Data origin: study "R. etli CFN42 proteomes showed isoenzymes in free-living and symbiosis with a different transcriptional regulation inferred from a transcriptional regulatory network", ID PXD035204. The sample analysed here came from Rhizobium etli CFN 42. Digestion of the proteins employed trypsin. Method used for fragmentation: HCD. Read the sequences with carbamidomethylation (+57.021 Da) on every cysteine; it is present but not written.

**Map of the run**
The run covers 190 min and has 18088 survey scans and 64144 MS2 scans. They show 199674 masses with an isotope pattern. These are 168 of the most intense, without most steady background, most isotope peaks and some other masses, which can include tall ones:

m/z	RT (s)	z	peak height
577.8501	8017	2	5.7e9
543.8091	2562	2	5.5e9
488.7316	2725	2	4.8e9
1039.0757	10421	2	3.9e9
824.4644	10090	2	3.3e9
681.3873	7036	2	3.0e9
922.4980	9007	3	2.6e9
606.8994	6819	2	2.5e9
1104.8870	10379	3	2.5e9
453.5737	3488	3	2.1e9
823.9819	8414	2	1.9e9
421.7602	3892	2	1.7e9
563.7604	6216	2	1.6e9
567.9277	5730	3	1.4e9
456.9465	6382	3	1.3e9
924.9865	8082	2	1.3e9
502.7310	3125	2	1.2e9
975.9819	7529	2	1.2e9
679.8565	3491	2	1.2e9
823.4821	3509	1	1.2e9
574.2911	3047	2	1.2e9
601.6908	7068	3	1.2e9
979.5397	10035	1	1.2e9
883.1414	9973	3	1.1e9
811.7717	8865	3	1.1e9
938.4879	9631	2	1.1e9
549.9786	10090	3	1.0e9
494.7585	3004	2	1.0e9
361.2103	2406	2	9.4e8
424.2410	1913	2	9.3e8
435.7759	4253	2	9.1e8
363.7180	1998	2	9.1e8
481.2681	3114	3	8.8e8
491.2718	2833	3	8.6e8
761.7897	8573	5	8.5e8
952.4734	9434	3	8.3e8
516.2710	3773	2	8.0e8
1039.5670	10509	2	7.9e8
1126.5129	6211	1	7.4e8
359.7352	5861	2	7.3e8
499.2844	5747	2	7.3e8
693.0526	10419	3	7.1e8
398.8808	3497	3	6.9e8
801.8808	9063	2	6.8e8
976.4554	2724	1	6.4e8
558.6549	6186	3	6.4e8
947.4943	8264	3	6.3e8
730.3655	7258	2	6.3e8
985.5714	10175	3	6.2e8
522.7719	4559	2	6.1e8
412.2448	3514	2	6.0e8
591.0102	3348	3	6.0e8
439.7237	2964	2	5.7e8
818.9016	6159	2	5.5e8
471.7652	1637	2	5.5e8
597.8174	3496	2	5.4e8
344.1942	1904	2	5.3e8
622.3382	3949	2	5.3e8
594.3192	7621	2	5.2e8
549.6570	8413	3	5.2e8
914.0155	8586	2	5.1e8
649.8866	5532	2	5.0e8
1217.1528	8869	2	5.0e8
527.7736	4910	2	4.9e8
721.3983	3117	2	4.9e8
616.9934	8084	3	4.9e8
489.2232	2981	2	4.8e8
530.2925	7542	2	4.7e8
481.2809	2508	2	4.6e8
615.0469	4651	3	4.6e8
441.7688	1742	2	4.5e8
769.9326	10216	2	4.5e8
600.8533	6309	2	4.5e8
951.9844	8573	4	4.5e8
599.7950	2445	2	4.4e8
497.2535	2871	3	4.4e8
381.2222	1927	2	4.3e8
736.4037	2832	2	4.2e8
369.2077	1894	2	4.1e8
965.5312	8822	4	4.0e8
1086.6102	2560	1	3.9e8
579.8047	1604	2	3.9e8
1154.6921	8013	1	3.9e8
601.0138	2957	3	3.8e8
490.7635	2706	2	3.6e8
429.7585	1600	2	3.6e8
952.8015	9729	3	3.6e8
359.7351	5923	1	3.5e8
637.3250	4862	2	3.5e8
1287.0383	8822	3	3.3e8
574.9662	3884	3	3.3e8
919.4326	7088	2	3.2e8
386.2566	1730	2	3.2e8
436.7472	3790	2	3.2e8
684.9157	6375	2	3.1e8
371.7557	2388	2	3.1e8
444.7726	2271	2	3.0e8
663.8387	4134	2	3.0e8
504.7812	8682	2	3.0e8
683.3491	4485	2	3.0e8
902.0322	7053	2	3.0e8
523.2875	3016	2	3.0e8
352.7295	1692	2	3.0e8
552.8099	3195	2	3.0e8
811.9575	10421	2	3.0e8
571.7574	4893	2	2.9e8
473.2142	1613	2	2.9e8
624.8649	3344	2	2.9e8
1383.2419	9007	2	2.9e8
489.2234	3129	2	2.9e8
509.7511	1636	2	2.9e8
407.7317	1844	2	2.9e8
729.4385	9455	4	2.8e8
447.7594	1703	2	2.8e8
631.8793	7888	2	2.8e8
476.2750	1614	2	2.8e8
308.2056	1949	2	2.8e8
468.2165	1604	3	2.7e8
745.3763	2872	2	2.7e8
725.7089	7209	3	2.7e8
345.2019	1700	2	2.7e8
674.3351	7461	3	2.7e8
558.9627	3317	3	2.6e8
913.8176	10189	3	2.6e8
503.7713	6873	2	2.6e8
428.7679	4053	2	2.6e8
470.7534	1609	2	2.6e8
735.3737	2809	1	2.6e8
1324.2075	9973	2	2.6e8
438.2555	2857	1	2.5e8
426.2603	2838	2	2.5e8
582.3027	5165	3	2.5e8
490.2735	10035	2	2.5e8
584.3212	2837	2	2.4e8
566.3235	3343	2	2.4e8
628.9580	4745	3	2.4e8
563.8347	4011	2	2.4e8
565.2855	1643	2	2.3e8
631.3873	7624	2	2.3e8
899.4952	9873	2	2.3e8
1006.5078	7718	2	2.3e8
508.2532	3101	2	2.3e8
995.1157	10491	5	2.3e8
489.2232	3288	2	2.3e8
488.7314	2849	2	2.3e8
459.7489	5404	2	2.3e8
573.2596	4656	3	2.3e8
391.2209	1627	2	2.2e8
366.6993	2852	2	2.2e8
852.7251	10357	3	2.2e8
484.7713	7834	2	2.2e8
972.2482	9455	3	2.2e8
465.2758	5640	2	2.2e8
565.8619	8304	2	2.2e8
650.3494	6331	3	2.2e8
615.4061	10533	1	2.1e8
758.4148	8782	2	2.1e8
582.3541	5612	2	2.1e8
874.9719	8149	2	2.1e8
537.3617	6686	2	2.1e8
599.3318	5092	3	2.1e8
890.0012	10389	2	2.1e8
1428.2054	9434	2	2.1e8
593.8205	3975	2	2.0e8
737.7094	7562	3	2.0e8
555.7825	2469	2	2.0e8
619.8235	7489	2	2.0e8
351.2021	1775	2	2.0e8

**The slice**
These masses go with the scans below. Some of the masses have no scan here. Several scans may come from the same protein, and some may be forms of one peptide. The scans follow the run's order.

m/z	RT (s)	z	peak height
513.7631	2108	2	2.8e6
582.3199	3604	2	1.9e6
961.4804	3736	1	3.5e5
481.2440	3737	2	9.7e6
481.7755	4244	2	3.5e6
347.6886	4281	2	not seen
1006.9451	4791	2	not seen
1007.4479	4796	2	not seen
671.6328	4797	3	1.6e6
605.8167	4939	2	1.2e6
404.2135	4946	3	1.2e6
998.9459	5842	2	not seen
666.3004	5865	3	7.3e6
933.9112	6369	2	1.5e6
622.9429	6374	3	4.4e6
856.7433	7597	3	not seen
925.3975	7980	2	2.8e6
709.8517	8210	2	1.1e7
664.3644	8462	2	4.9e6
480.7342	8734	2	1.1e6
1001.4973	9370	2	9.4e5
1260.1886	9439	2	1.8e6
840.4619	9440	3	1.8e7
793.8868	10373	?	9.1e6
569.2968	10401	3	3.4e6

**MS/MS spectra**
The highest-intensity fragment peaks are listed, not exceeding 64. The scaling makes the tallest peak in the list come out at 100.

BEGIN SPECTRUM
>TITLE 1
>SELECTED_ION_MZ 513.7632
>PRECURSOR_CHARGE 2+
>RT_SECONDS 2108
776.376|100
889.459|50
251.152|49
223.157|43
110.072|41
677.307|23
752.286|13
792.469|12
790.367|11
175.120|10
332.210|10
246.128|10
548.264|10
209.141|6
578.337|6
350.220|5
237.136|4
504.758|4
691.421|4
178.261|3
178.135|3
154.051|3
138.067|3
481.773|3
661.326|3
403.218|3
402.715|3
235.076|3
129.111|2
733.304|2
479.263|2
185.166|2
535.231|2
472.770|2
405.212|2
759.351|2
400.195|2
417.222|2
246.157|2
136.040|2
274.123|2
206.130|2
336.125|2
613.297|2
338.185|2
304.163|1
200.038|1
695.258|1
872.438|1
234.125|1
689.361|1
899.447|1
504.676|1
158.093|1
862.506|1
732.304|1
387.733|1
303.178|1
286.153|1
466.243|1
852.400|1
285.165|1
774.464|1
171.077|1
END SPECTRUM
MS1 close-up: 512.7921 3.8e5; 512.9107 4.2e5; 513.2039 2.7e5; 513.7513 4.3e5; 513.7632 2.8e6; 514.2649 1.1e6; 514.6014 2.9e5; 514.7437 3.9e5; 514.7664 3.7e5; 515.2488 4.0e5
Match: HLVEMNQR (confident, 99%)
From: Probable glycerophosphoryl diester phosphodiesterase protein (RHE_PB00135, Q2K260)
Labelled peaks:
m/z 776.376: y6
m/z 889.459: y7
m/z 251.152: b2
m/z 223.157: a2
m/z 110.072: imm H
m/z 677.307: y5
m/z 175.120: y1
m/z 332.210: b3-H2O
m/z 548.264: y4
m/z 350.220: b3
m/z 504.758: p-H2O++
m/z 479.263: b4
m/z 759.351: y6-NH3
m/z 400.195: y3-NH3
m/z 417.222: y3
m/z 872.438: y7-NH3
m/z 158.093: y1-NH3
m/z 303.178: y2
m/z 286.153: y2-NH3
m/z 852.400: b7

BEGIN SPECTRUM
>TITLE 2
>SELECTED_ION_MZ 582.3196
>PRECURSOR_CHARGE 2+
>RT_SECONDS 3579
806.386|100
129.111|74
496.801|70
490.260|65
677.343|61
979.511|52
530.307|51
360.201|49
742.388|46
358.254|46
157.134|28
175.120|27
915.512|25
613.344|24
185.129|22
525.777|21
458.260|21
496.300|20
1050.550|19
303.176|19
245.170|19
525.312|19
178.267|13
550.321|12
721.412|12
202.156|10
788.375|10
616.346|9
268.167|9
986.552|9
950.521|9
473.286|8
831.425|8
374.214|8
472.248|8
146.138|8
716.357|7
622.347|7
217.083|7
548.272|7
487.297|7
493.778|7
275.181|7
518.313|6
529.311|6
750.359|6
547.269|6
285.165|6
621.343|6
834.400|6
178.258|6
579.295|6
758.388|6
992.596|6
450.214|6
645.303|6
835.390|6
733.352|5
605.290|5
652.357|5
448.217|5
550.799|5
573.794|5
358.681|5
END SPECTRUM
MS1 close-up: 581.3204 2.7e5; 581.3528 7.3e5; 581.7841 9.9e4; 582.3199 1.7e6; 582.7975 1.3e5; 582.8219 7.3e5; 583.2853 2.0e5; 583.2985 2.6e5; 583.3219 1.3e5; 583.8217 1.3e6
Match: no peptide assigned

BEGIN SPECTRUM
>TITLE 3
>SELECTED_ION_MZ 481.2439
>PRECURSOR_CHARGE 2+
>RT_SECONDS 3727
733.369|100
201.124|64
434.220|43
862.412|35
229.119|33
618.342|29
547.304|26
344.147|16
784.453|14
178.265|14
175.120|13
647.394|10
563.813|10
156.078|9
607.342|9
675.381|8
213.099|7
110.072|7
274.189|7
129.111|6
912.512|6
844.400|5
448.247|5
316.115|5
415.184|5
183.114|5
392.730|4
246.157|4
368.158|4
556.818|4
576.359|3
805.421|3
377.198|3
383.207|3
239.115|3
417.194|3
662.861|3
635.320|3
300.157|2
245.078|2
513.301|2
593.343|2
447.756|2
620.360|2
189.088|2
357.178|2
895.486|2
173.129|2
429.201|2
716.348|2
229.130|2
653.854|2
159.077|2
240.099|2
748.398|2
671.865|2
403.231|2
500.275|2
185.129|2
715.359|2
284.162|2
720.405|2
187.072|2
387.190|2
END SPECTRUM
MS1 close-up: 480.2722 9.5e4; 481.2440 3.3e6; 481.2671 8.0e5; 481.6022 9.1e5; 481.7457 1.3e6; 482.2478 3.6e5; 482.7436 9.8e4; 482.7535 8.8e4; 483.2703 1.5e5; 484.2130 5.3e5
Match: VEDALGMAR (confident, 99%)
From: Malate synthase G (glcB, Q2KE51)
Labelled peaks:
m/z 733.369: y7
m/z 201.124: a2
m/z 434.220: y4
m/z 862.412: y8
m/z 229.119: b2
m/z 618.342: y6
m/z 547.304: y5
m/z 344.147: b3
m/z 175.120: y1
m/z 844.400: y8-H2O
m/z 316.115: internal EDA
m/z 415.184: b4
m/z 246.157: y2
m/z 377.198: y3
m/z 417.194: y4-NH3
m/z 300.157: internal DAL
m/z 245.078: internal ED
m/z 357.178: internal DALG
m/z 429.201: internal EDAL
m/z 716.348: y7-NH3
m/z 229.130: y2-NH3
m/z 159.077: internal DA-CO
m/z 185.129: internal AL
m/z 715.359: y7-H2O
m/z 187.072: internal DA
m/z 387.190: a4

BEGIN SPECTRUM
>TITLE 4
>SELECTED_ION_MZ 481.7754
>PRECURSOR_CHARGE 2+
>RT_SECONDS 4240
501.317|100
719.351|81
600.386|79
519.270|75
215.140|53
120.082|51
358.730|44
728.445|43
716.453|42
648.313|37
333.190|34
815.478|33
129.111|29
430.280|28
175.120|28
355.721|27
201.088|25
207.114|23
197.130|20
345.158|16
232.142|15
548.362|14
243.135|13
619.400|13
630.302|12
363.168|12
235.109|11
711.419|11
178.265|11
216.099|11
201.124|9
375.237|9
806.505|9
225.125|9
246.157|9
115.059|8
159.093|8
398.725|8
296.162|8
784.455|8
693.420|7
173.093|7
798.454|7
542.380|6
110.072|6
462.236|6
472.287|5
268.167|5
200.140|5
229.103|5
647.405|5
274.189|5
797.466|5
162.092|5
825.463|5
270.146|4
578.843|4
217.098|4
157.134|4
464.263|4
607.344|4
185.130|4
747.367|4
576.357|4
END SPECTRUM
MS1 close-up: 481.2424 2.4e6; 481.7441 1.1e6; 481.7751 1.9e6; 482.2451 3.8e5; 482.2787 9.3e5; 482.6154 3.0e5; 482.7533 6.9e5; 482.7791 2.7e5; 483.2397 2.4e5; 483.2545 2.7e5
Match: FSQVAALAR (confident, 99%)
From: Probable glycerophosphoryl diester phosphodiesterase protein (RHE_PB00135, Q2K260)
Labelled peaks:
m/z 501.317: y5
m/z 600.386: y6
m/z 120.082: imm F
m/z 728.445: y7
m/z 815.478: y8
m/z 430.280: y4
m/z 175.120: y1
m/z 207.114: a2
m/z 345.158: b3-H2O
m/z 363.168: b3
m/z 235.109: b2
m/z 711.419: y7-NH3
m/z 246.157: y2
m/z 798.454: y8-NH3
m/z 462.236: b4
m/z 797.466: y8-H2O
m/z 217.098: b2-H2O
Apparently also in the isolation window: ELAEWTGR (2+), giving y2 232.142, b2 243.135, y3 333.190, y4 519.270, y5 648.313, y6 719.351

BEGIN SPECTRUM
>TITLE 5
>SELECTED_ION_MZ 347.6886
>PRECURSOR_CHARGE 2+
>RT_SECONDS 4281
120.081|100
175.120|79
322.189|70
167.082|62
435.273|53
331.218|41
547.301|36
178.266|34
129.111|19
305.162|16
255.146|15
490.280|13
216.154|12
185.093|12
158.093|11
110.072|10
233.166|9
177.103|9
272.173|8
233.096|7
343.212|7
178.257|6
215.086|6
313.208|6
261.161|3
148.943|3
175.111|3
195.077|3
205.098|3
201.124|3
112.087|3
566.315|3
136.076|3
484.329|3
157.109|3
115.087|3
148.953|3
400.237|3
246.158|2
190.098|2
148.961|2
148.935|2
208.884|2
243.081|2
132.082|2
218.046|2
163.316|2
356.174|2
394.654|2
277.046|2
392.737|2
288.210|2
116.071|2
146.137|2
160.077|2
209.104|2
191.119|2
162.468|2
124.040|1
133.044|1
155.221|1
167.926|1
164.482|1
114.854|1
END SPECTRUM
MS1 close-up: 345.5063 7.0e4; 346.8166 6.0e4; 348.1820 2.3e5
Match: no peptide assigned

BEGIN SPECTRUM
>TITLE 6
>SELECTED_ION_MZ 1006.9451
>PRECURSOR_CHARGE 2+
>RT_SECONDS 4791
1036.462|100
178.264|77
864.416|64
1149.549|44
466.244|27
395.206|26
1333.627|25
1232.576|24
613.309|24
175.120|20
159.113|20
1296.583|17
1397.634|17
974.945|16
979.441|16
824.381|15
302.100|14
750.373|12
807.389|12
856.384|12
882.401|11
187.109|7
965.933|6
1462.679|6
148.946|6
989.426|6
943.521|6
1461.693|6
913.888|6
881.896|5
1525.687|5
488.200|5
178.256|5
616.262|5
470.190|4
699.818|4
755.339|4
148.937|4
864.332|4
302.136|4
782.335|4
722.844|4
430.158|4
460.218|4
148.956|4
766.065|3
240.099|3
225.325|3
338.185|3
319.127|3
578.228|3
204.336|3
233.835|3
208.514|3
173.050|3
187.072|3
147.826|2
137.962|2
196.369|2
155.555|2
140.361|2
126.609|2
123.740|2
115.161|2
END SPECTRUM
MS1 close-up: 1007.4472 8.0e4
Match: SVDGEQTM(ox)LGDGGHFAGYR (confident, 99%)
From: Malate synthase G (glcB, Q2KE51)
Labelled peaks:
m/z 1036.462: y10
m/z 864.416: y8
m/z 1149.549: y11
m/z 466.244: y4
m/z 395.206: y3
m/z 1333.627: y13-CH4SO
m/z 613.309: y5
m/z 175.120: y1
m/z 159.113: a2
m/z 1296.583: y12
m/z 1397.634: y13
m/z 974.945: p-CH4SO++
m/z 979.441: y9
m/z 824.381: y16-CH4SO++
m/z 302.100: internal DGE
m/z 750.373: y6
m/z 807.389: y7
m/z 856.384: y16++
m/z 882.401: y17-CH4SO++ M+1
m/z 187.109: b2
m/z 1461.693: y14-CH4SO
m/z 913.888: y17++
m/z 881.896: y17-CH4SO++
m/z 1525.687: y14
m/z 488.200: b5
m/z 616.262: b6
m/z 470.190: b5-H2O
m/z 302.136: b3
m/z 430.158: internal DGEQ
m/z 338.185: y2
m/z 187.072: internal GE

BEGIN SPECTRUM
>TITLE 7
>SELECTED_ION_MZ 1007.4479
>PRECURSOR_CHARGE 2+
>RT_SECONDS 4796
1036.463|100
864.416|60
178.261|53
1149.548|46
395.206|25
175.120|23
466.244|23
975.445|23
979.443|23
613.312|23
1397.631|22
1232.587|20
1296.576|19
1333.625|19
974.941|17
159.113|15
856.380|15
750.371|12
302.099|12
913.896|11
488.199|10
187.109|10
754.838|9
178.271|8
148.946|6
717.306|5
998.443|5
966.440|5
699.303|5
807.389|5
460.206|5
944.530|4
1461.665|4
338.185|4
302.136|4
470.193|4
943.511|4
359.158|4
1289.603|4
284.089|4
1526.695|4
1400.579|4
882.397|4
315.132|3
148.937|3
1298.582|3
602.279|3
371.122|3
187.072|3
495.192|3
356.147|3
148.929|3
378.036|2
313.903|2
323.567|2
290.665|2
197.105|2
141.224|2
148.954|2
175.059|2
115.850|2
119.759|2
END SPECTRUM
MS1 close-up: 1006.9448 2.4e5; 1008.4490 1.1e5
Match: SVDGEQTM(ox)LGDGGHFAGYR picked at isotope +1 (confident, 99%)
From: Malate synthase G (glcB, Q2KE51)
Labelled peaks:
m/z 1036.463: y10
m/z 864.416: y8
m/z 1149.548: y11
m/z 395.206: y3
m/z 175.120: y1
m/z 466.244: y4
m/z 975.445: p-CH4SO++ M+1
m/z 979.443: y9
m/z 613.312: y5
m/z 1397.631: y13
m/z 1232.587: y12-CH4SO
m/z 1296.576: y12
m/z 1333.625: y13-CH4SO
m/z 974.941: p-CH4SO++
m/z 159.113: a2
m/z 856.380: y16++
m/z 750.371: y6
m/z 302.099: internal DGE
m/z 913.896: y17++
m/z 488.199: b5
m/z 187.109: b2
m/z 754.838: y14-NH3++
m/z 717.306: b7
m/z 807.389: y7
m/z 460.206: a5
m/z 338.185: y2
m/z 302.136: b3
m/z 470.193: b5-H2O
m/z 359.158: b4
m/z 284.089: internal DGE-H2O
m/z 1400.579: b14
m/z 315.132: internal GEQ
m/z 187.072: internal GE

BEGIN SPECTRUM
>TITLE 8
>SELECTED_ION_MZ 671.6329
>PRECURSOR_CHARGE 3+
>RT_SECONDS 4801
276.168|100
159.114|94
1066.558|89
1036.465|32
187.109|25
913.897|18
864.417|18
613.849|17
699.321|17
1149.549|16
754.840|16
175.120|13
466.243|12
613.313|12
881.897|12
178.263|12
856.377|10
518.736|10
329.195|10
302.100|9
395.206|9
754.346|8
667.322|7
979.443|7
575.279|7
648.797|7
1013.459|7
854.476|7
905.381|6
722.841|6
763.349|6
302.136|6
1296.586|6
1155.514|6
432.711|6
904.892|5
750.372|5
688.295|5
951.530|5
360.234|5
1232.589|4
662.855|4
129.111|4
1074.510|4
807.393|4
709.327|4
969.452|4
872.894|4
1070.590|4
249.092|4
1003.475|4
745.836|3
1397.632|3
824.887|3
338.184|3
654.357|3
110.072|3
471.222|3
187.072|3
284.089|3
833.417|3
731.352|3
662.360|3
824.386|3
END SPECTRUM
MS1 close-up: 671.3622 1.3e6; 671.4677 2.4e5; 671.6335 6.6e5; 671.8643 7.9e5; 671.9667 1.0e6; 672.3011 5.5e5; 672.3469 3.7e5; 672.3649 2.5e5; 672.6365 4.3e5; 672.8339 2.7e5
Same neutral mass as scan 6, at another charge and at about the same time. The peaks in common include scan 6's y8, y9, y10, y11, y12, y13, y16++ and y17++.
Match: SVDGEQTM(ox)LGDGGHFAGYR (confident, 99%)
From: Malate synthase G (glcB, Q2KE51)
Labelled peaks:
m/z 159.114: a2
m/z 1036.465: y10
m/z 187.109: b2
m/z 913.897: y17++
m/z 864.417: y8
m/z 699.321: y13++
m/z 1149.549: y11
m/z 754.840: y14-NH3++
m/z 175.120: y1
m/z 466.243: y4
m/z 613.313: y5
m/z 881.897: y17-CH4SO++
m/z 856.377: y16++
m/z 518.736: y10++
m/z 302.100: internal DGE
m/z 395.206: y3
m/z 754.346: y14-H2O++
m/z 667.322: y13-CH4SO++
m/z 979.443: y9
m/z 575.279: y11++
m/z 648.797: y12++
m/z 905.381: y17-NH3++
m/z 763.349: y14++
m/z 302.136: b3
m/z 1296.586: y12
m/z 432.711: y8++
m/z 904.892: y17-H2O++
m/z 750.372: y6
m/z 1232.589: y12-CH4SO
m/z 807.393: y7
m/z 249.092: internal TM(ox)
m/z 1397.632: y13
m/z 824.887: y16-CH4SO++ M+1
m/z 338.184: y2
m/z 110.072: imm H
m/z 187.072: internal GE
m/z 284.089: internal DGE-H2O
m/z 731.352: y14-CH4SO++
m/z 824.386: y16-CH4SO++
Apparently also in the isolation window: DRGEVAILPDTR (2+), giving y2 276.168, b8 854.476, b9 951.530, b10 1066.558, y10 1070.590

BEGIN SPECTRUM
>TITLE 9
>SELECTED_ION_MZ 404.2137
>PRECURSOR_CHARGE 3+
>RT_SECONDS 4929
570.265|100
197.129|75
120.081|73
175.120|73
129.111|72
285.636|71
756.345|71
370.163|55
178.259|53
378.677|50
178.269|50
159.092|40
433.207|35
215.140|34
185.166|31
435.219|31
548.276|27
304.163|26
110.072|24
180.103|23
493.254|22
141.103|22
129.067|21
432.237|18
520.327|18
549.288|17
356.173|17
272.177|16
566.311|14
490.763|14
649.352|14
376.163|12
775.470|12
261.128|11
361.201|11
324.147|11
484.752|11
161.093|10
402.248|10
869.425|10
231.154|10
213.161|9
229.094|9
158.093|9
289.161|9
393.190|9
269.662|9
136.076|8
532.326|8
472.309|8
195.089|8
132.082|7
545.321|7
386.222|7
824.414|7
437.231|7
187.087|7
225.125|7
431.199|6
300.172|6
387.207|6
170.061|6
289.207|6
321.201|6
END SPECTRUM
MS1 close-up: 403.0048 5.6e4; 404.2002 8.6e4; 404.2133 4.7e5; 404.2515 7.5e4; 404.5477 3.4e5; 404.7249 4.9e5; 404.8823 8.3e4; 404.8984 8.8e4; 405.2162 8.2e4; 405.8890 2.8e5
Match: EIVLWHEER (confident, 99%)
From: Probable glycerophosphoryl diester phosphodiesterase protein (RHE_PB00135, Q2K260)
Labelled peaks:
m/z 570.265: y4
m/z 175.120: y1
m/z 285.636: y4++
m/z 756.345: y5
m/z 370.163: y5-NH3++
m/z 378.677: y5++
m/z 159.092: imm W
m/z 433.207: y3
m/z 215.140: a2
m/z 185.166: internal IV-CO
m/z 435.219: y6++
m/z 304.163: y2
m/z 110.072: imm H
m/z 272.177: internal LW-CO
m/z 361.201: y8+++
m/z 324.147: internal WH
m/z 484.752: y7++
m/z 869.425: y6
m/z 213.161: internal IV
m/z 158.093: y1-NH3
m/z 437.231: internal LWH
m/z 225.125: b2-H2O
m/z 300.172: internal LW

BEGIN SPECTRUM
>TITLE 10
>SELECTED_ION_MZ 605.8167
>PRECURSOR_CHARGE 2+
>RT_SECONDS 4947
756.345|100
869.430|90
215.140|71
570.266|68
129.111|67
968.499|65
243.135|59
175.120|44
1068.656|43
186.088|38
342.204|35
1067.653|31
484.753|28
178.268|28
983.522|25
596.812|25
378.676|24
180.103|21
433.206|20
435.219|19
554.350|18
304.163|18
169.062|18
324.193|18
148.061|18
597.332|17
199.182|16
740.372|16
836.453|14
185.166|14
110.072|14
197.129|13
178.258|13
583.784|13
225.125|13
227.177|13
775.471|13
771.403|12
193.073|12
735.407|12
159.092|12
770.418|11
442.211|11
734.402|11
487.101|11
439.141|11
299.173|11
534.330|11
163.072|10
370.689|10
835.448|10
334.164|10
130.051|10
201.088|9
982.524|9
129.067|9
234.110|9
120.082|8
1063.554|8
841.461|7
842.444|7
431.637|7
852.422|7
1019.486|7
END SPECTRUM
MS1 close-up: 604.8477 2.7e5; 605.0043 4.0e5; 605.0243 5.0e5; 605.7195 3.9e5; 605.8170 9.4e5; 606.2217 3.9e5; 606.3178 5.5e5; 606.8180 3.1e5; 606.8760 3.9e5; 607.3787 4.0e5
The same neutral mass as scan 9, in a different charge state and at about the same time. Recurring here: scan 9's y2, y3, y4, y5, y5++, y6, y6++ and y7++.
Match: EIVLWHEER (confident, 99%)
From: Probable glycerophosphoryl diester phosphodiesterase protein (RHE_PB00135, Q2K260)
Labelled peaks:
m/z 756.345: y5
m/z 869.430: y6
m/z 215.140: a2
m/z 570.266: y4
m/z 968.499: y7
m/z 243.135: b2
m/z 175.120: y1
m/z 342.204: b3
m/z 484.753: y7++
m/z 596.812: p-H2O++
m/z 378.676: y5++
m/z 433.206: y3
m/z 435.219: y6++
m/z 304.163: y2
m/z 324.193: b3-H2O
m/z 110.072: imm H
m/z 225.125: b2-H2O
m/z 159.092: imm W

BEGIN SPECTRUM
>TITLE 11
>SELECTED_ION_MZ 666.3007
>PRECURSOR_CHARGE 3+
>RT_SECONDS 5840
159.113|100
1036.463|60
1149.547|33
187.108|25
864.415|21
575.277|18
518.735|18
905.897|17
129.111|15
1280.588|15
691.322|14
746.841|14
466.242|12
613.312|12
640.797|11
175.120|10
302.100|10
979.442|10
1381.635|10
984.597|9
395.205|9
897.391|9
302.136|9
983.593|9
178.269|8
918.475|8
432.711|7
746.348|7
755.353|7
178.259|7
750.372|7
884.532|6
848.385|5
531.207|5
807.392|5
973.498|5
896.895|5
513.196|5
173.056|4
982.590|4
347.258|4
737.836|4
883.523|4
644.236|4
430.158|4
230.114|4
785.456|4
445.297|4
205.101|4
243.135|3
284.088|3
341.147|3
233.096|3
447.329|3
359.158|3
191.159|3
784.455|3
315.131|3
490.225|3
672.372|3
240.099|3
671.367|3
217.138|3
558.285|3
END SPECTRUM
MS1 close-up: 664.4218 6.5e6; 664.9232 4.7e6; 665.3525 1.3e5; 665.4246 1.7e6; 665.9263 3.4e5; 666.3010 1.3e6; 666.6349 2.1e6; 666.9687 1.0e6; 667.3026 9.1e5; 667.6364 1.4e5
Compared with scan 6, this peptide measures about 16.00 Da lighter. Shared peaks include that scan's y4, y5, y6, y7, y8, y9, y10 and y11. Shifted by that mass, divided by the ion's charge: scan 6's y12 to 1280.588, y13 to 1381.635, y16++ to 848.385, y17++ to 905.897.
Match: SVDGEQTMLGDGGHFAGYR (confident, 99%)
From: Malate synthase G (glcB, Q2KE51)
Labelled peaks:
m/z 159.113: a2
m/z 1036.463: y10
m/z 1149.547: y11
m/z 187.108: b2
m/z 864.415: y8
m/z 575.277: y11++
m/z 518.735: y10++
m/z 905.897: y17++
m/z 1280.588: y12
m/z 691.322: y13++
m/z 746.841: y14-NH3++
m/z 466.242: y4
m/z 613.312: y5
m/z 640.797: y12++
m/z 175.120: y1
m/z 302.100: internal DGE
m/z 979.442: y9
m/z 1381.635: y13
m/z 395.205: y3
m/z 897.391: y17-NH3++
m/z 302.136: b3
m/z 432.711: y8++
m/z 746.348: y14-H2O++
m/z 755.353: y14++
m/z 750.372: y6
m/z 848.385: y16++
m/z 807.392: y7
m/z 896.895: y17-H2O++
m/z 173.056: internal DG
m/z 430.158: internal DGEQ
m/z 230.114: internal QT
m/z 205.101: internal TM-CO
m/z 284.088: internal DGE-H2O
m/z 341.147: b4-H2O
m/z 233.096: internal TM
m/z 359.158: b4
m/z 315.131: internal GEQ
m/z 490.225: y9++

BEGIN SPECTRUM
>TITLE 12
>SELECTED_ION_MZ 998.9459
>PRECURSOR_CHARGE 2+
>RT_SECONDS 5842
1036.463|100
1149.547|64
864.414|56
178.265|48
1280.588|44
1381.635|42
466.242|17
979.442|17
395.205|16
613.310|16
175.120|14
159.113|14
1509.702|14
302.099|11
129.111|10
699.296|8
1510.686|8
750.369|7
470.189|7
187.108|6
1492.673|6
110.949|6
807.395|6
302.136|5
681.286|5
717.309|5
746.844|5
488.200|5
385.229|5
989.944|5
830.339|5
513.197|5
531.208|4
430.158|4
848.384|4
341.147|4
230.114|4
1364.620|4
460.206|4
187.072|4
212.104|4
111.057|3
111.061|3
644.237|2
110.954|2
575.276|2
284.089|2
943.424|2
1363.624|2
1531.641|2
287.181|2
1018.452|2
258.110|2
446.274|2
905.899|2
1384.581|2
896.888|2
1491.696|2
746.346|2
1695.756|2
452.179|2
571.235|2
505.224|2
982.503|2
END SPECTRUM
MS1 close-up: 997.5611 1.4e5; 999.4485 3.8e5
The same neutral mass as scan 11, in a different charge state and at about the same time. Recurring here: scan 11's y9, y10, y11, y11++, y12, y13, y16++ and y17++.
Match: SVDGEQTMLGDGGHFAGYR (confident, 99%)
From: Malate synthase G (glcB, Q2KE51)
Labelled peaks:
m/z 1036.463: y10
m/z 1149.547: y11
m/z 864.414: y8
m/z 1280.588: y12
m/z 1381.635: y13
m/z 466.242: y4
m/z 979.442: y9
m/z 395.205: y3
m/z 613.310: y5
m/z 175.120: y1
m/z 159.113: a2
m/z 1509.702: y14
m/z 302.099: internal DGE
m/z 699.296: b7-H2O
m/z 750.369: y6
m/z 470.189: b5-H2O
m/z 187.108: b2
m/z 1492.673: y14-NH3
m/z 807.395: y7
m/z 302.136: b3
m/z 717.309: b7
m/z 746.844: y14-NH3++
m/z 488.200: b5
m/z 989.944: p-H2O++
m/z 830.339: b8-H2O
m/z 430.158: internal DGEQ
m/z 848.384: y16++
m/z 341.147: b4-H2O
m/z 230.114: internal QT
m/z 1364.620: y13-NH3
m/z 460.206: a5
m/z 187.072: internal GE
m/z 212.104: internal QT-H2O
m/z 575.276: y11++
m/z 284.089: internal DGE-H2O
m/z 943.424: b9-H2O
m/z 1363.624: y13-H2O
m/z 1531.641: b15
m/z 1018.452: b10
m/z 258.110: internal EQ
m/z 905.899: y17++
m/z 1384.581: b14
m/z 896.888: y17-H2O++
m/z 1491.696: y14-H2O
m/z 746.346: y14-H2O++
m/z 1695.756: y16

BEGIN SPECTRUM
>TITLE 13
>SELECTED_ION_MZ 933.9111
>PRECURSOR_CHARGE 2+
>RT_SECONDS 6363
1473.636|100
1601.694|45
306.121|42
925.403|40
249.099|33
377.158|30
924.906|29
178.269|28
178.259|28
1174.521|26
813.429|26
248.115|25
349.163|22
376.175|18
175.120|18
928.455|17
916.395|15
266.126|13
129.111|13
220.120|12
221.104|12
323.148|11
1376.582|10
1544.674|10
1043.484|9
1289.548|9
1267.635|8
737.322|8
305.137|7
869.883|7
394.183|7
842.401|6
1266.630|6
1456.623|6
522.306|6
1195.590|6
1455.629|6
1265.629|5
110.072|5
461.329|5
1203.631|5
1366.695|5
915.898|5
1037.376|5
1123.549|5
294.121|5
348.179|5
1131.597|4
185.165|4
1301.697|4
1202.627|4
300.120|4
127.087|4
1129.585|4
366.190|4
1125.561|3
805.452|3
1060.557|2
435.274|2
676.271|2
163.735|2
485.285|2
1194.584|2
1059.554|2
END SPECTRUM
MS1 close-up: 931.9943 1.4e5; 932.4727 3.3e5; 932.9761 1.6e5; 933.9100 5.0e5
Match: QHGAPSDMDDYQSFLR (confident, 99%)
From: Malate synthase G (glcB, Q2KE51)
Labelled peaks:
m/z 1473.636: y12
m/z 1601.694: y14
m/z 306.121: b3-NH3
m/z 925.403: p-NH3++
m/z 249.099: b2-NH3
m/z 377.158: b4-NH3
m/z 924.906: p-H2O++
m/z 1174.521: y9
m/z 813.429: y6
m/z 248.115: b2-H2O
m/z 376.175: b4-H2O
m/z 175.120: y1
m/z 928.455: y7
m/z 266.126: b2
m/z 323.148: b3
m/z 1376.582: y11
m/z 1544.674: y13
m/z 1043.484: y8
m/z 1289.548: y10
m/z 737.322: y12++
m/z 305.137: b3-H2O
m/z 869.883: y15++
m/z 394.183: b4
m/z 1456.623: y12-NH3
m/z 522.306: y4
m/z 1455.629: y12-H2O
m/z 110.072: imm H
m/z 1037.376: b10-NH3
m/z 300.120: internal PSD
m/z 366.190: a4
m/z 435.274: y3
m/z 676.271: b7-NH3

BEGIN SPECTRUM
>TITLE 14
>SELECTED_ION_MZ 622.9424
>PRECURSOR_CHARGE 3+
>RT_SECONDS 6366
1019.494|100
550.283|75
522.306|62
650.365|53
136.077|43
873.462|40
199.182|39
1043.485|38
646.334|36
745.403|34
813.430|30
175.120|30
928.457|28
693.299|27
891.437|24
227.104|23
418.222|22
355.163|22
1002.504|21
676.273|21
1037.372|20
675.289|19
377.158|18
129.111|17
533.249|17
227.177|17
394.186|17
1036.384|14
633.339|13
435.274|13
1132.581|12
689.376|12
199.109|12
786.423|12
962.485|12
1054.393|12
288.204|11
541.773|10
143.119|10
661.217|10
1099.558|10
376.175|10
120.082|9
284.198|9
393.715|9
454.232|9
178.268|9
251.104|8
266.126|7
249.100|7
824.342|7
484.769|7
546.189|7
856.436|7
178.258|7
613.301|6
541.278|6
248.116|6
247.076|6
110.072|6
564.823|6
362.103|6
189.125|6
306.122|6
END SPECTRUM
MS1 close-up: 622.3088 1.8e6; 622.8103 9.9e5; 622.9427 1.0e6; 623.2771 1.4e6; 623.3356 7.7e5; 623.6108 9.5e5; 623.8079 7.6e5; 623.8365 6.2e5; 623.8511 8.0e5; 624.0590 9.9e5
Same neutral mass as scan 13, at another charge and at about the same time. The peaks in common include scan 13's b2, b4, y1, y3, y4, y6, y7 and y8.
Match: QHGAPSDMDDYQSFLR (confident, 99%)
From: Malate synthase G (glcB, Q2KE51)
Labelled peaks:
m/z 522.306: y4
m/z 650.365: y5
m/z 136.077: imm Y
m/z 1043.485: y8
m/z 813.430: y6
m/z 175.120: y1
m/z 928.457: y7
m/z 693.299: b7
m/z 676.273: b7-NH3
m/z 1037.372: b10-NH3
m/z 675.289: b7-H2O
m/z 377.158: b4-NH3
m/z 394.186: b4
m/z 1036.384: b10-H2O
m/z 633.339: y5-NH3
m/z 435.274: y3
m/z 1054.393: b10
m/z 288.204: y2
m/z 661.217: internal PSDMDD
m/z 376.175: b4-H2O
m/z 120.082: imm F
m/z 266.126: b2
m/z 249.100: b2-NH3
m/z 824.342: b8
m/z 546.189: internal PSDMD
m/z 248.116: b2-H2O
m/z 247.076: internal DM
m/z 110.072: imm H
m/z 362.103: internal DMD
m/z 306.122: b3-NH3
Apparently also in the isolation window: ILGASDWQVTR (2+), giving b2 227.177, b3 284.198, y5 689.376, y7 891.437, y9 1019.494, y10 1132.581

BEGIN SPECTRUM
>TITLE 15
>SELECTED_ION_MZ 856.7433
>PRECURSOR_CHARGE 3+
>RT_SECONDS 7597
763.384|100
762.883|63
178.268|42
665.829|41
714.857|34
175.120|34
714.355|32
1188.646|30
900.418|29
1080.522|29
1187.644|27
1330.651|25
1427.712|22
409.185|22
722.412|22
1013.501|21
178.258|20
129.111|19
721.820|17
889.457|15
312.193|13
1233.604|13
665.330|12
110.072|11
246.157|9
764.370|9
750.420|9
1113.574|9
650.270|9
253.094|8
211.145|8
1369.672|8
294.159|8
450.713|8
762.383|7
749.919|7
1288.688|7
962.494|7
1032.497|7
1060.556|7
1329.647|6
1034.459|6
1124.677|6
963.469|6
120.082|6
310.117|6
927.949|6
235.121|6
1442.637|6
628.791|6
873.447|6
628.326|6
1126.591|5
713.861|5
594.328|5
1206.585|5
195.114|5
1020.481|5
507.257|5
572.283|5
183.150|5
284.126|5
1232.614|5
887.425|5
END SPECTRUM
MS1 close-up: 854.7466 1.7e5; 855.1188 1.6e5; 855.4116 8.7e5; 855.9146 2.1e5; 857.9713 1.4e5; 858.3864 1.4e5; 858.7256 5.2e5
Match: VGHDPHALGDEAGADILHLCWER (confident, 99%)
From: Probable glycerophosphoryl diester phosphodiesterase protein (RHE_PB00135, Q2K260)
Labelled peaks:
m/z 175.120: y1
m/z 900.418: y6
m/z 1080.522: y19++
m/z 409.185: b4
m/z 1013.501: y7
m/z 721.820: b15++
m/z 110.072: imm H
m/z 650.270: y4
m/z 1369.672: y11
m/z 294.159: b3
m/z 450.713: y6++
m/z 963.469: y17++
m/z 310.117: internal GHD
m/z 927.949: y16++
m/z 1442.637: b15
m/z 628.791: b13++
m/z 1126.591: y8
m/z 507.257: y7++

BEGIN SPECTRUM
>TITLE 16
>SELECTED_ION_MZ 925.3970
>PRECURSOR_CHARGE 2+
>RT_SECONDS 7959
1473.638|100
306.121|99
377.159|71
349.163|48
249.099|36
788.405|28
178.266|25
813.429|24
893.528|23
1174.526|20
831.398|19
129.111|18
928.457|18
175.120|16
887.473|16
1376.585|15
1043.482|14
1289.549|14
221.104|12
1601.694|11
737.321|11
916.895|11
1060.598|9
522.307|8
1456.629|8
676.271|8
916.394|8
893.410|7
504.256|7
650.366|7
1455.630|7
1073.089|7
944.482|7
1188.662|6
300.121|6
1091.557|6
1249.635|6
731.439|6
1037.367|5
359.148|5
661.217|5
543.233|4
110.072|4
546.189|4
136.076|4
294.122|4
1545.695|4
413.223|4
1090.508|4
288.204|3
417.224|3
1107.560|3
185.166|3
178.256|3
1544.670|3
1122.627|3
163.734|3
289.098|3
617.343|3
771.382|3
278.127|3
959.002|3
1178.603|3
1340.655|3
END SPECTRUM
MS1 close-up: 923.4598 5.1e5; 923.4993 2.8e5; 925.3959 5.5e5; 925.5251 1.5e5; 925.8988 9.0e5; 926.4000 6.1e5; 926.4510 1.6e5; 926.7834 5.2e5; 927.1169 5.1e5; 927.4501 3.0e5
Against scan 14, the neutral mass is about 17.03 Da lighter. Shared peaks include scan 14's y1, y2, y4, y5, y6, y7 and y8. Moved by the same mass: scan 14's b2 to 249.099, b4 to 377.159, b7 to 676.271, b10 to 1037.367.
Match: (pyro)-QHGAPSDMDDYQSFLR (confident, 99%)
From: Malate synthase G (glcB, Q2KE51)
Labelled peaks:
m/z 1473.638: y12
m/z 306.121: b3
m/z 377.159: b4
m/z 349.163: a4
m/z 249.099: b2
m/z 813.429: y6
m/z 1174.526: y9
m/z 928.457: y7
m/z 175.120: y1
m/z 1376.585: y11
m/z 1043.482: y8
m/z 1289.549: y10
m/z 221.104: a2
m/z 1601.694: y14
m/z 737.321: y12++
m/z 916.895: p-H2O++ M+1
m/z 522.307: y4
m/z 1456.629: y12-H2O M+1
m/z 676.271: b7
m/z 916.394: p-H2O++
m/z 650.366: y5
m/z 1455.630: y12-H2O
m/z 300.121: internal PSD
m/z 1037.367: b10
m/z 359.148: b4-H2O
m/z 661.217: internal PSDMDD
m/z 543.233: b6-H2O
m/z 110.072: imm H
m/z 546.189: internal PSDMD
m/z 136.076: imm Y
m/z 288.204: y2
m/z 1544.670: y13
m/z 289.098: b3-NH3
m/z 278.127: a3

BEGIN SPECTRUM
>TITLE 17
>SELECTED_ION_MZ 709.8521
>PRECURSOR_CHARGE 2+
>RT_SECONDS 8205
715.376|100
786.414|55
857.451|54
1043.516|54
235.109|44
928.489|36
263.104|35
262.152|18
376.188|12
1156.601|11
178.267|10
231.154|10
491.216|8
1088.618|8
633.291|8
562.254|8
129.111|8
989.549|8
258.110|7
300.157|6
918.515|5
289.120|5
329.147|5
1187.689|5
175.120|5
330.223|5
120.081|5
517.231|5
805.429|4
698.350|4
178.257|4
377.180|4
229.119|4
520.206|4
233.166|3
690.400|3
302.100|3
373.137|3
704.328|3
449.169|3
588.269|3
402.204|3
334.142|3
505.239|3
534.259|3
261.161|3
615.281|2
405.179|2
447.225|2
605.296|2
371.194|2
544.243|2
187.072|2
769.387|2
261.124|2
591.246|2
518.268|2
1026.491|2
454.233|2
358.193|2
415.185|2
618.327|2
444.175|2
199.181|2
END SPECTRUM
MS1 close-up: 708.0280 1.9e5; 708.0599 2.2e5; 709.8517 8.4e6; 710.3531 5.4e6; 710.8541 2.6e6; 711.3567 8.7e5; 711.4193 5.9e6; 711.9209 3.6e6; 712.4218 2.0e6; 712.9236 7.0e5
Match: DFLDAAAPLQDSR (confident, 99%)
From: Malate synthase G (glcB, Q2KE51)
Labelled peaks:
m/z 715.376: y6
m/z 786.414: y7
m/z 857.451: y8
m/z 1043.516: y10
m/z 235.109: a2
m/z 928.489: y9
m/z 263.104: b2
m/z 262.152: y2
m/z 376.188: b3
m/z 1156.601: y11
m/z 491.216: b4
m/z 633.291: b6
m/z 562.254: b5
m/z 258.110: internal DAA
m/z 300.157: internal LDA
m/z 329.147: internal DAAA
m/z 175.120: y1
m/z 120.081: imm F
m/z 698.350: y6-NH3
m/z 377.180: y3
m/z 229.119: internal LD
m/z 233.166: internal FL-CO
m/z 704.328: b7
m/z 505.239: y4
m/z 534.259: a5
m/z 261.161: internal FL
m/z 615.281: b6-H2O
m/z 447.225: internal FLDA
m/z 605.296: a6
m/z 371.194: internal LDAA
m/z 544.243: b5-H2O
m/z 187.072: internal DA
m/z 769.387: y7-NH3
m/z 1026.491: y10-NH3
m/z 454.233: internal PLQD
m/z 358.193: y6++
m/z 618.327: y5

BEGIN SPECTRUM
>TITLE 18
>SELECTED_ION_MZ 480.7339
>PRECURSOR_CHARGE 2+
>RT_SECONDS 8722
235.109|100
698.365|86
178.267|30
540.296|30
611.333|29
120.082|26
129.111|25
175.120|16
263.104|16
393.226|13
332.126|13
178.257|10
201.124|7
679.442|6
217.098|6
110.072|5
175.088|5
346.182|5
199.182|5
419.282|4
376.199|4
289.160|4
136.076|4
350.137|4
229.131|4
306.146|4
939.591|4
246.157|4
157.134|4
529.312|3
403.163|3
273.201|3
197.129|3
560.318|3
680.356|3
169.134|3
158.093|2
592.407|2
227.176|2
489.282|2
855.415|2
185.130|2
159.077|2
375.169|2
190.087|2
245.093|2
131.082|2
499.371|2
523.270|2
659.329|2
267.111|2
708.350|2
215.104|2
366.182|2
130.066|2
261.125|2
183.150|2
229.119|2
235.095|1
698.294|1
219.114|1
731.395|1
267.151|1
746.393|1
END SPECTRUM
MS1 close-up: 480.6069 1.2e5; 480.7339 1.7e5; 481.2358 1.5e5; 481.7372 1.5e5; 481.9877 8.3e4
Match: DFSAFFAR (confident, 99%)
From: Probable glycerophosphoryl diester phosphodiesterase protein (RHE_PB00135, Q2K260)
Labelled peaks:
m/z 235.109: a2
m/z 698.365: y6
m/z 540.296: y4
m/z 611.333: y5
m/z 120.082: imm F
m/z 175.120: y1
m/z 263.104: b2
m/z 393.226: y3
m/z 332.126: b3-H2O
m/z 376.199: y3-NH3
m/z 350.137: b3
m/z 229.131: y2-NH3
m/z 306.146: internal FSA
m/z 246.157: y2
m/z 403.163: b4-H2O
m/z 680.356: y6-H2O
m/z 158.093: y1-NH3
m/z 159.077: internal SA
m/z 245.093: b2-H2O
m/z 131.082: internal SA-CO
m/z 523.270: y4-NH3
m/z 366.182: internal AFF
m/z 219.114: internal AF

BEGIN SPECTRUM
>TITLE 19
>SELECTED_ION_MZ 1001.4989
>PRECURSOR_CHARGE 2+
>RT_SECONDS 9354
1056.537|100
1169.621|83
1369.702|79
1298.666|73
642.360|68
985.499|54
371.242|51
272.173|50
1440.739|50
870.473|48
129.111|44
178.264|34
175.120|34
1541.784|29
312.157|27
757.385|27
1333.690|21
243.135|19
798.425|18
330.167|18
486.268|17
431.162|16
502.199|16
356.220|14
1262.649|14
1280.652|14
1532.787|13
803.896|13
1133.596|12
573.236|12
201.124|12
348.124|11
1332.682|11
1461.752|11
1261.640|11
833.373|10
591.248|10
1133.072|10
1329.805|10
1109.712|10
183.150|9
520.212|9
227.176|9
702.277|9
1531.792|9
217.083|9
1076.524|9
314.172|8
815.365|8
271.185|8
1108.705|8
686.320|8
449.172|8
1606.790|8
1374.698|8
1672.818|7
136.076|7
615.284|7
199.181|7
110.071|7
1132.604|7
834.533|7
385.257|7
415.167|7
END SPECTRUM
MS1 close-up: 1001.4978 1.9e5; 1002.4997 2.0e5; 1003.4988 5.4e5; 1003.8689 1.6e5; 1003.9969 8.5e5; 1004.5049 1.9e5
Match: ISEMTAAELADLDGVDVPR (confident, 99%)
From: Probable glycerophosphoryl diester phosphodiesterase protein (RHE_PB00135, Q2K260)
Labelled peaks:
m/z 1056.537: y10
m/z 1169.621: y11
m/z 1369.702: y13
m/z 1298.666: y12
m/z 642.360: y6
m/z 985.499: y9
m/z 371.242: y3
m/z 272.173: y2
m/z 1440.739: y14
m/z 870.473: y8
m/z 175.120: y1
m/z 1541.784: y15
m/z 312.157: b3-H2O
m/z 757.385: y7
m/z 243.135: internal EL
m/z 330.167: b3
m/z 486.268: y4
m/z 1280.652: y12-H2O
m/z 201.124: b2
m/z 348.124: internal SEM
m/z 833.373: b8
m/z 217.083: internal SE
m/z 314.172: internal AEL
m/z 815.365: b8-H2O
m/z 686.320: b7-H2O
m/z 449.172: internal SEMT
m/z 1672.818: y16
m/z 615.284: b6-H2O

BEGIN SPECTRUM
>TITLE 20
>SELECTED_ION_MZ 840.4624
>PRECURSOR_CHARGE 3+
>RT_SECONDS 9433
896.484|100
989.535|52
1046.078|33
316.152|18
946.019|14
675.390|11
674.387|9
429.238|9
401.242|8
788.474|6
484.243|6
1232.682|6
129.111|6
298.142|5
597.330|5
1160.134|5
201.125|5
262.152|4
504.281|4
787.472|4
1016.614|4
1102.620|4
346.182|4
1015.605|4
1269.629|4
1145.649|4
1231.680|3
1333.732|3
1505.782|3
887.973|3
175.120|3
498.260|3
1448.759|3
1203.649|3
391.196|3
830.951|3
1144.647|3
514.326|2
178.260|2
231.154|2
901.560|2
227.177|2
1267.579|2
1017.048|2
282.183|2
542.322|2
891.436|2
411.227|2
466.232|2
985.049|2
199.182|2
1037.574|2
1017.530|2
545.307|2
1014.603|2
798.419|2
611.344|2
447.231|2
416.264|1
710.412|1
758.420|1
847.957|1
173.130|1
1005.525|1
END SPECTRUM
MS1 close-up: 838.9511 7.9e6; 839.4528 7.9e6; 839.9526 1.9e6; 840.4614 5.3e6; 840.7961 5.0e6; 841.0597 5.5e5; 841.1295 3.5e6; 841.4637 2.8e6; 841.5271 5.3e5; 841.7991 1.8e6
Match: LSDILSVPVAVRPNWTPEEIQR (confident, 99%)
From: Malate synthase G (glcB, Q2KE51)
Labelled peaks:
m/z 896.484: y15++
m/z 989.535: y17++
m/z 1046.078: y18++
m/z 316.152: b3
m/z 946.019: y16++
m/z 429.238: b4
m/z 401.242: a4
m/z 298.142: b3-H2O
m/z 1160.134: y20++
m/z 201.125: b2
m/z 1102.620: y19++
m/z 1269.629: y10
m/z 887.973: y15-NH3++
m/z 175.120: y1
m/z 1203.649: y21++
m/z 514.326: a5
m/z 227.177: internal IL
m/z 542.322: b5
m/z 411.227: b4-H2O
m/z 199.182: internal IL-CO
m/z 545.307: y4
m/z 798.419: y13++
m/z 611.344: b6-H2O
m/z 416.264: y3
m/z 710.412: b7-H2O
m/z 847.957: y14++
m/z 173.130: a2

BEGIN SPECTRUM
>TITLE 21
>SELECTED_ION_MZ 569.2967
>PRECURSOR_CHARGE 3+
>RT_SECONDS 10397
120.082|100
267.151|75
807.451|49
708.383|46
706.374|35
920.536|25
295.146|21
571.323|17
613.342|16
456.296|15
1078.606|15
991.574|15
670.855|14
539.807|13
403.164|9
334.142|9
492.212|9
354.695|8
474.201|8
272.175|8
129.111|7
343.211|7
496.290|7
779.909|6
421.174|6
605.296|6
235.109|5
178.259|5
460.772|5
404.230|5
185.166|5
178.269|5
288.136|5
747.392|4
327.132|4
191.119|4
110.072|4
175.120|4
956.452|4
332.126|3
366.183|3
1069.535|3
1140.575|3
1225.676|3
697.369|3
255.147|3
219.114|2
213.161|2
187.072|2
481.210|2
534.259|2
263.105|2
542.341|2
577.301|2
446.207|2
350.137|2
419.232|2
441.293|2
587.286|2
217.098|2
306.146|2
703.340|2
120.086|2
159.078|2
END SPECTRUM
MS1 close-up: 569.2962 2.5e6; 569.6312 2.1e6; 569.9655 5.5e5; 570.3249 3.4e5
Match: FFADFSAIVHDLAPR (confident, 99%)
From: Malate synthase G (glcB, Q2KE51)
Labelled peaks:
m/z 120.082: imm F
m/z 267.151: a2
m/z 807.451: y7
m/z 708.383: y6
m/z 706.374: y13++
m/z 920.536: y8
m/z 295.146: b2
m/z 571.323: y5
m/z 613.342: y11++
m/z 456.296: y4
m/z 1078.606: y10
m/z 991.574: y9
m/z 670.855: y12++
m/z 539.807: y10++
m/z 334.142: internal FAD
m/z 354.695: y6++
m/z 272.175: y2
m/z 343.211: y3
m/z 496.290: y9++
m/z 779.909: y14++
m/z 421.174: internal ADFS
m/z 235.109: internal FS
m/z 460.772: y8++
m/z 404.230: y7++
m/z 185.166: internal IV-CO
m/z 288.136: internal FSA-H2O
m/z 191.119: internal FA-CO
m/z 110.072: imm H
m/z 175.120: y1
m/z 332.126: internal DFS-H2O
m/z 366.183: b3
m/z 1225.676: y11
m/z 697.369: y13-H2O++
m/z 255.147: y2-NH3
m/z 219.114: internal FA
m/z 213.161: internal IV
m/z 187.072: internal AD
m/z 481.210: b4
m/z 263.105: internal DF
m/z 350.137: internal DFS
m/z 419.232: internal FSAI
m/z 217.098: internal FS-H2O
m/z 306.146: internal FSA
m/z 159.078: internal SA

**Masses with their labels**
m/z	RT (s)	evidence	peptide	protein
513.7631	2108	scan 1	HLVEMNQR	Probable glycerophosphoryl diester phosphodiesterase protein (Q2K260)
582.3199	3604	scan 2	unknown	-
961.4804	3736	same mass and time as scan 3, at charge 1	VEDALGMAR	glcB
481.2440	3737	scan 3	VEDALGMAR	glcB
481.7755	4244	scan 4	FSQVAALAR	Probable glycerophosphoryl diester phosphodiesterase protein (Q2K260)
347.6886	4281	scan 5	unknown	-
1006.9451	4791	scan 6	SVDGEQTM(ox)LGDGGHFAGYR	glcB
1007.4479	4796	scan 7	SVDGEQTM(ox)LGDGGHFAGYR picked at isotope +1	glcB
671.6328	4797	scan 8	SVDGEQTM(ox)LGDGGHFAGYR	glcB
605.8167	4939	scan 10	EIVLWHEER	Probable glycerophosphoryl diester phosphodiesterase protein (Q2K260)
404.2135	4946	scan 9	EIVLWHEER	Probable glycerophosphoryl diester phosphodiesterase protein (Q2K260)
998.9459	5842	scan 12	SVDGEQTMLGDGGHFAGYR	glcB
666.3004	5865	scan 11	SVDGEQTMLGDGGHFAGYR	glcB
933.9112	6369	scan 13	QHGAPSDMDDYQSFLR	glcB
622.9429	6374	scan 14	QHGAPSDMDDYQSFLR	glcB
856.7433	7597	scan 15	VGHDPHALGDEAGADILHLCWER	Probable glycerophosphoryl diester phosphodiesterase protein (Q2K260)
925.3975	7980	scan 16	(pyro)-QHGAPSDMDDYQSFLR	glcB
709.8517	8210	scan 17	DFLDAAAPLQDSR	glcB
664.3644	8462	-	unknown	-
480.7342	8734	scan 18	DFSAFFAR	Probable glycerophosphoryl diester phosphodiesterase protein (Q2K260)
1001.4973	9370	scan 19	ISEMTAAELADLDGVDVPR	Probable glycerophosphoryl diester phosphodiesterase protein (Q2K260)
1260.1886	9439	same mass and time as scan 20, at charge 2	LSDILSVPVAVRPNWTPEEIQR	glcB
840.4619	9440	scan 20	LSDILSVPVAVRPNWTPEEIQR	glcB
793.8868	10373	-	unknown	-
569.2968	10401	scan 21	FFADFSAIVHDLAPR	glcB

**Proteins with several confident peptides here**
- Scans 1, 4, 9, 10, 15, 18 and 19: 6 peptides of Probable glycerophosphoryl diester phosphodiesterase protein (RHE_PB00135, Q2K260). These scans cover residues 4-11, 83-110, 132-139, 169-191 and 214-222 of its 256 residues.
- Scans 3, 6, 7, 8, 11, 12, 13, 14, 16, 17, 20 and 21: 6 peptides of Malate synthase G (glcB, Q2KE51). These scans cover residues 34-48, 69-84, 172-184, 202-220, 412-420 and 571-592 of its 723 residues.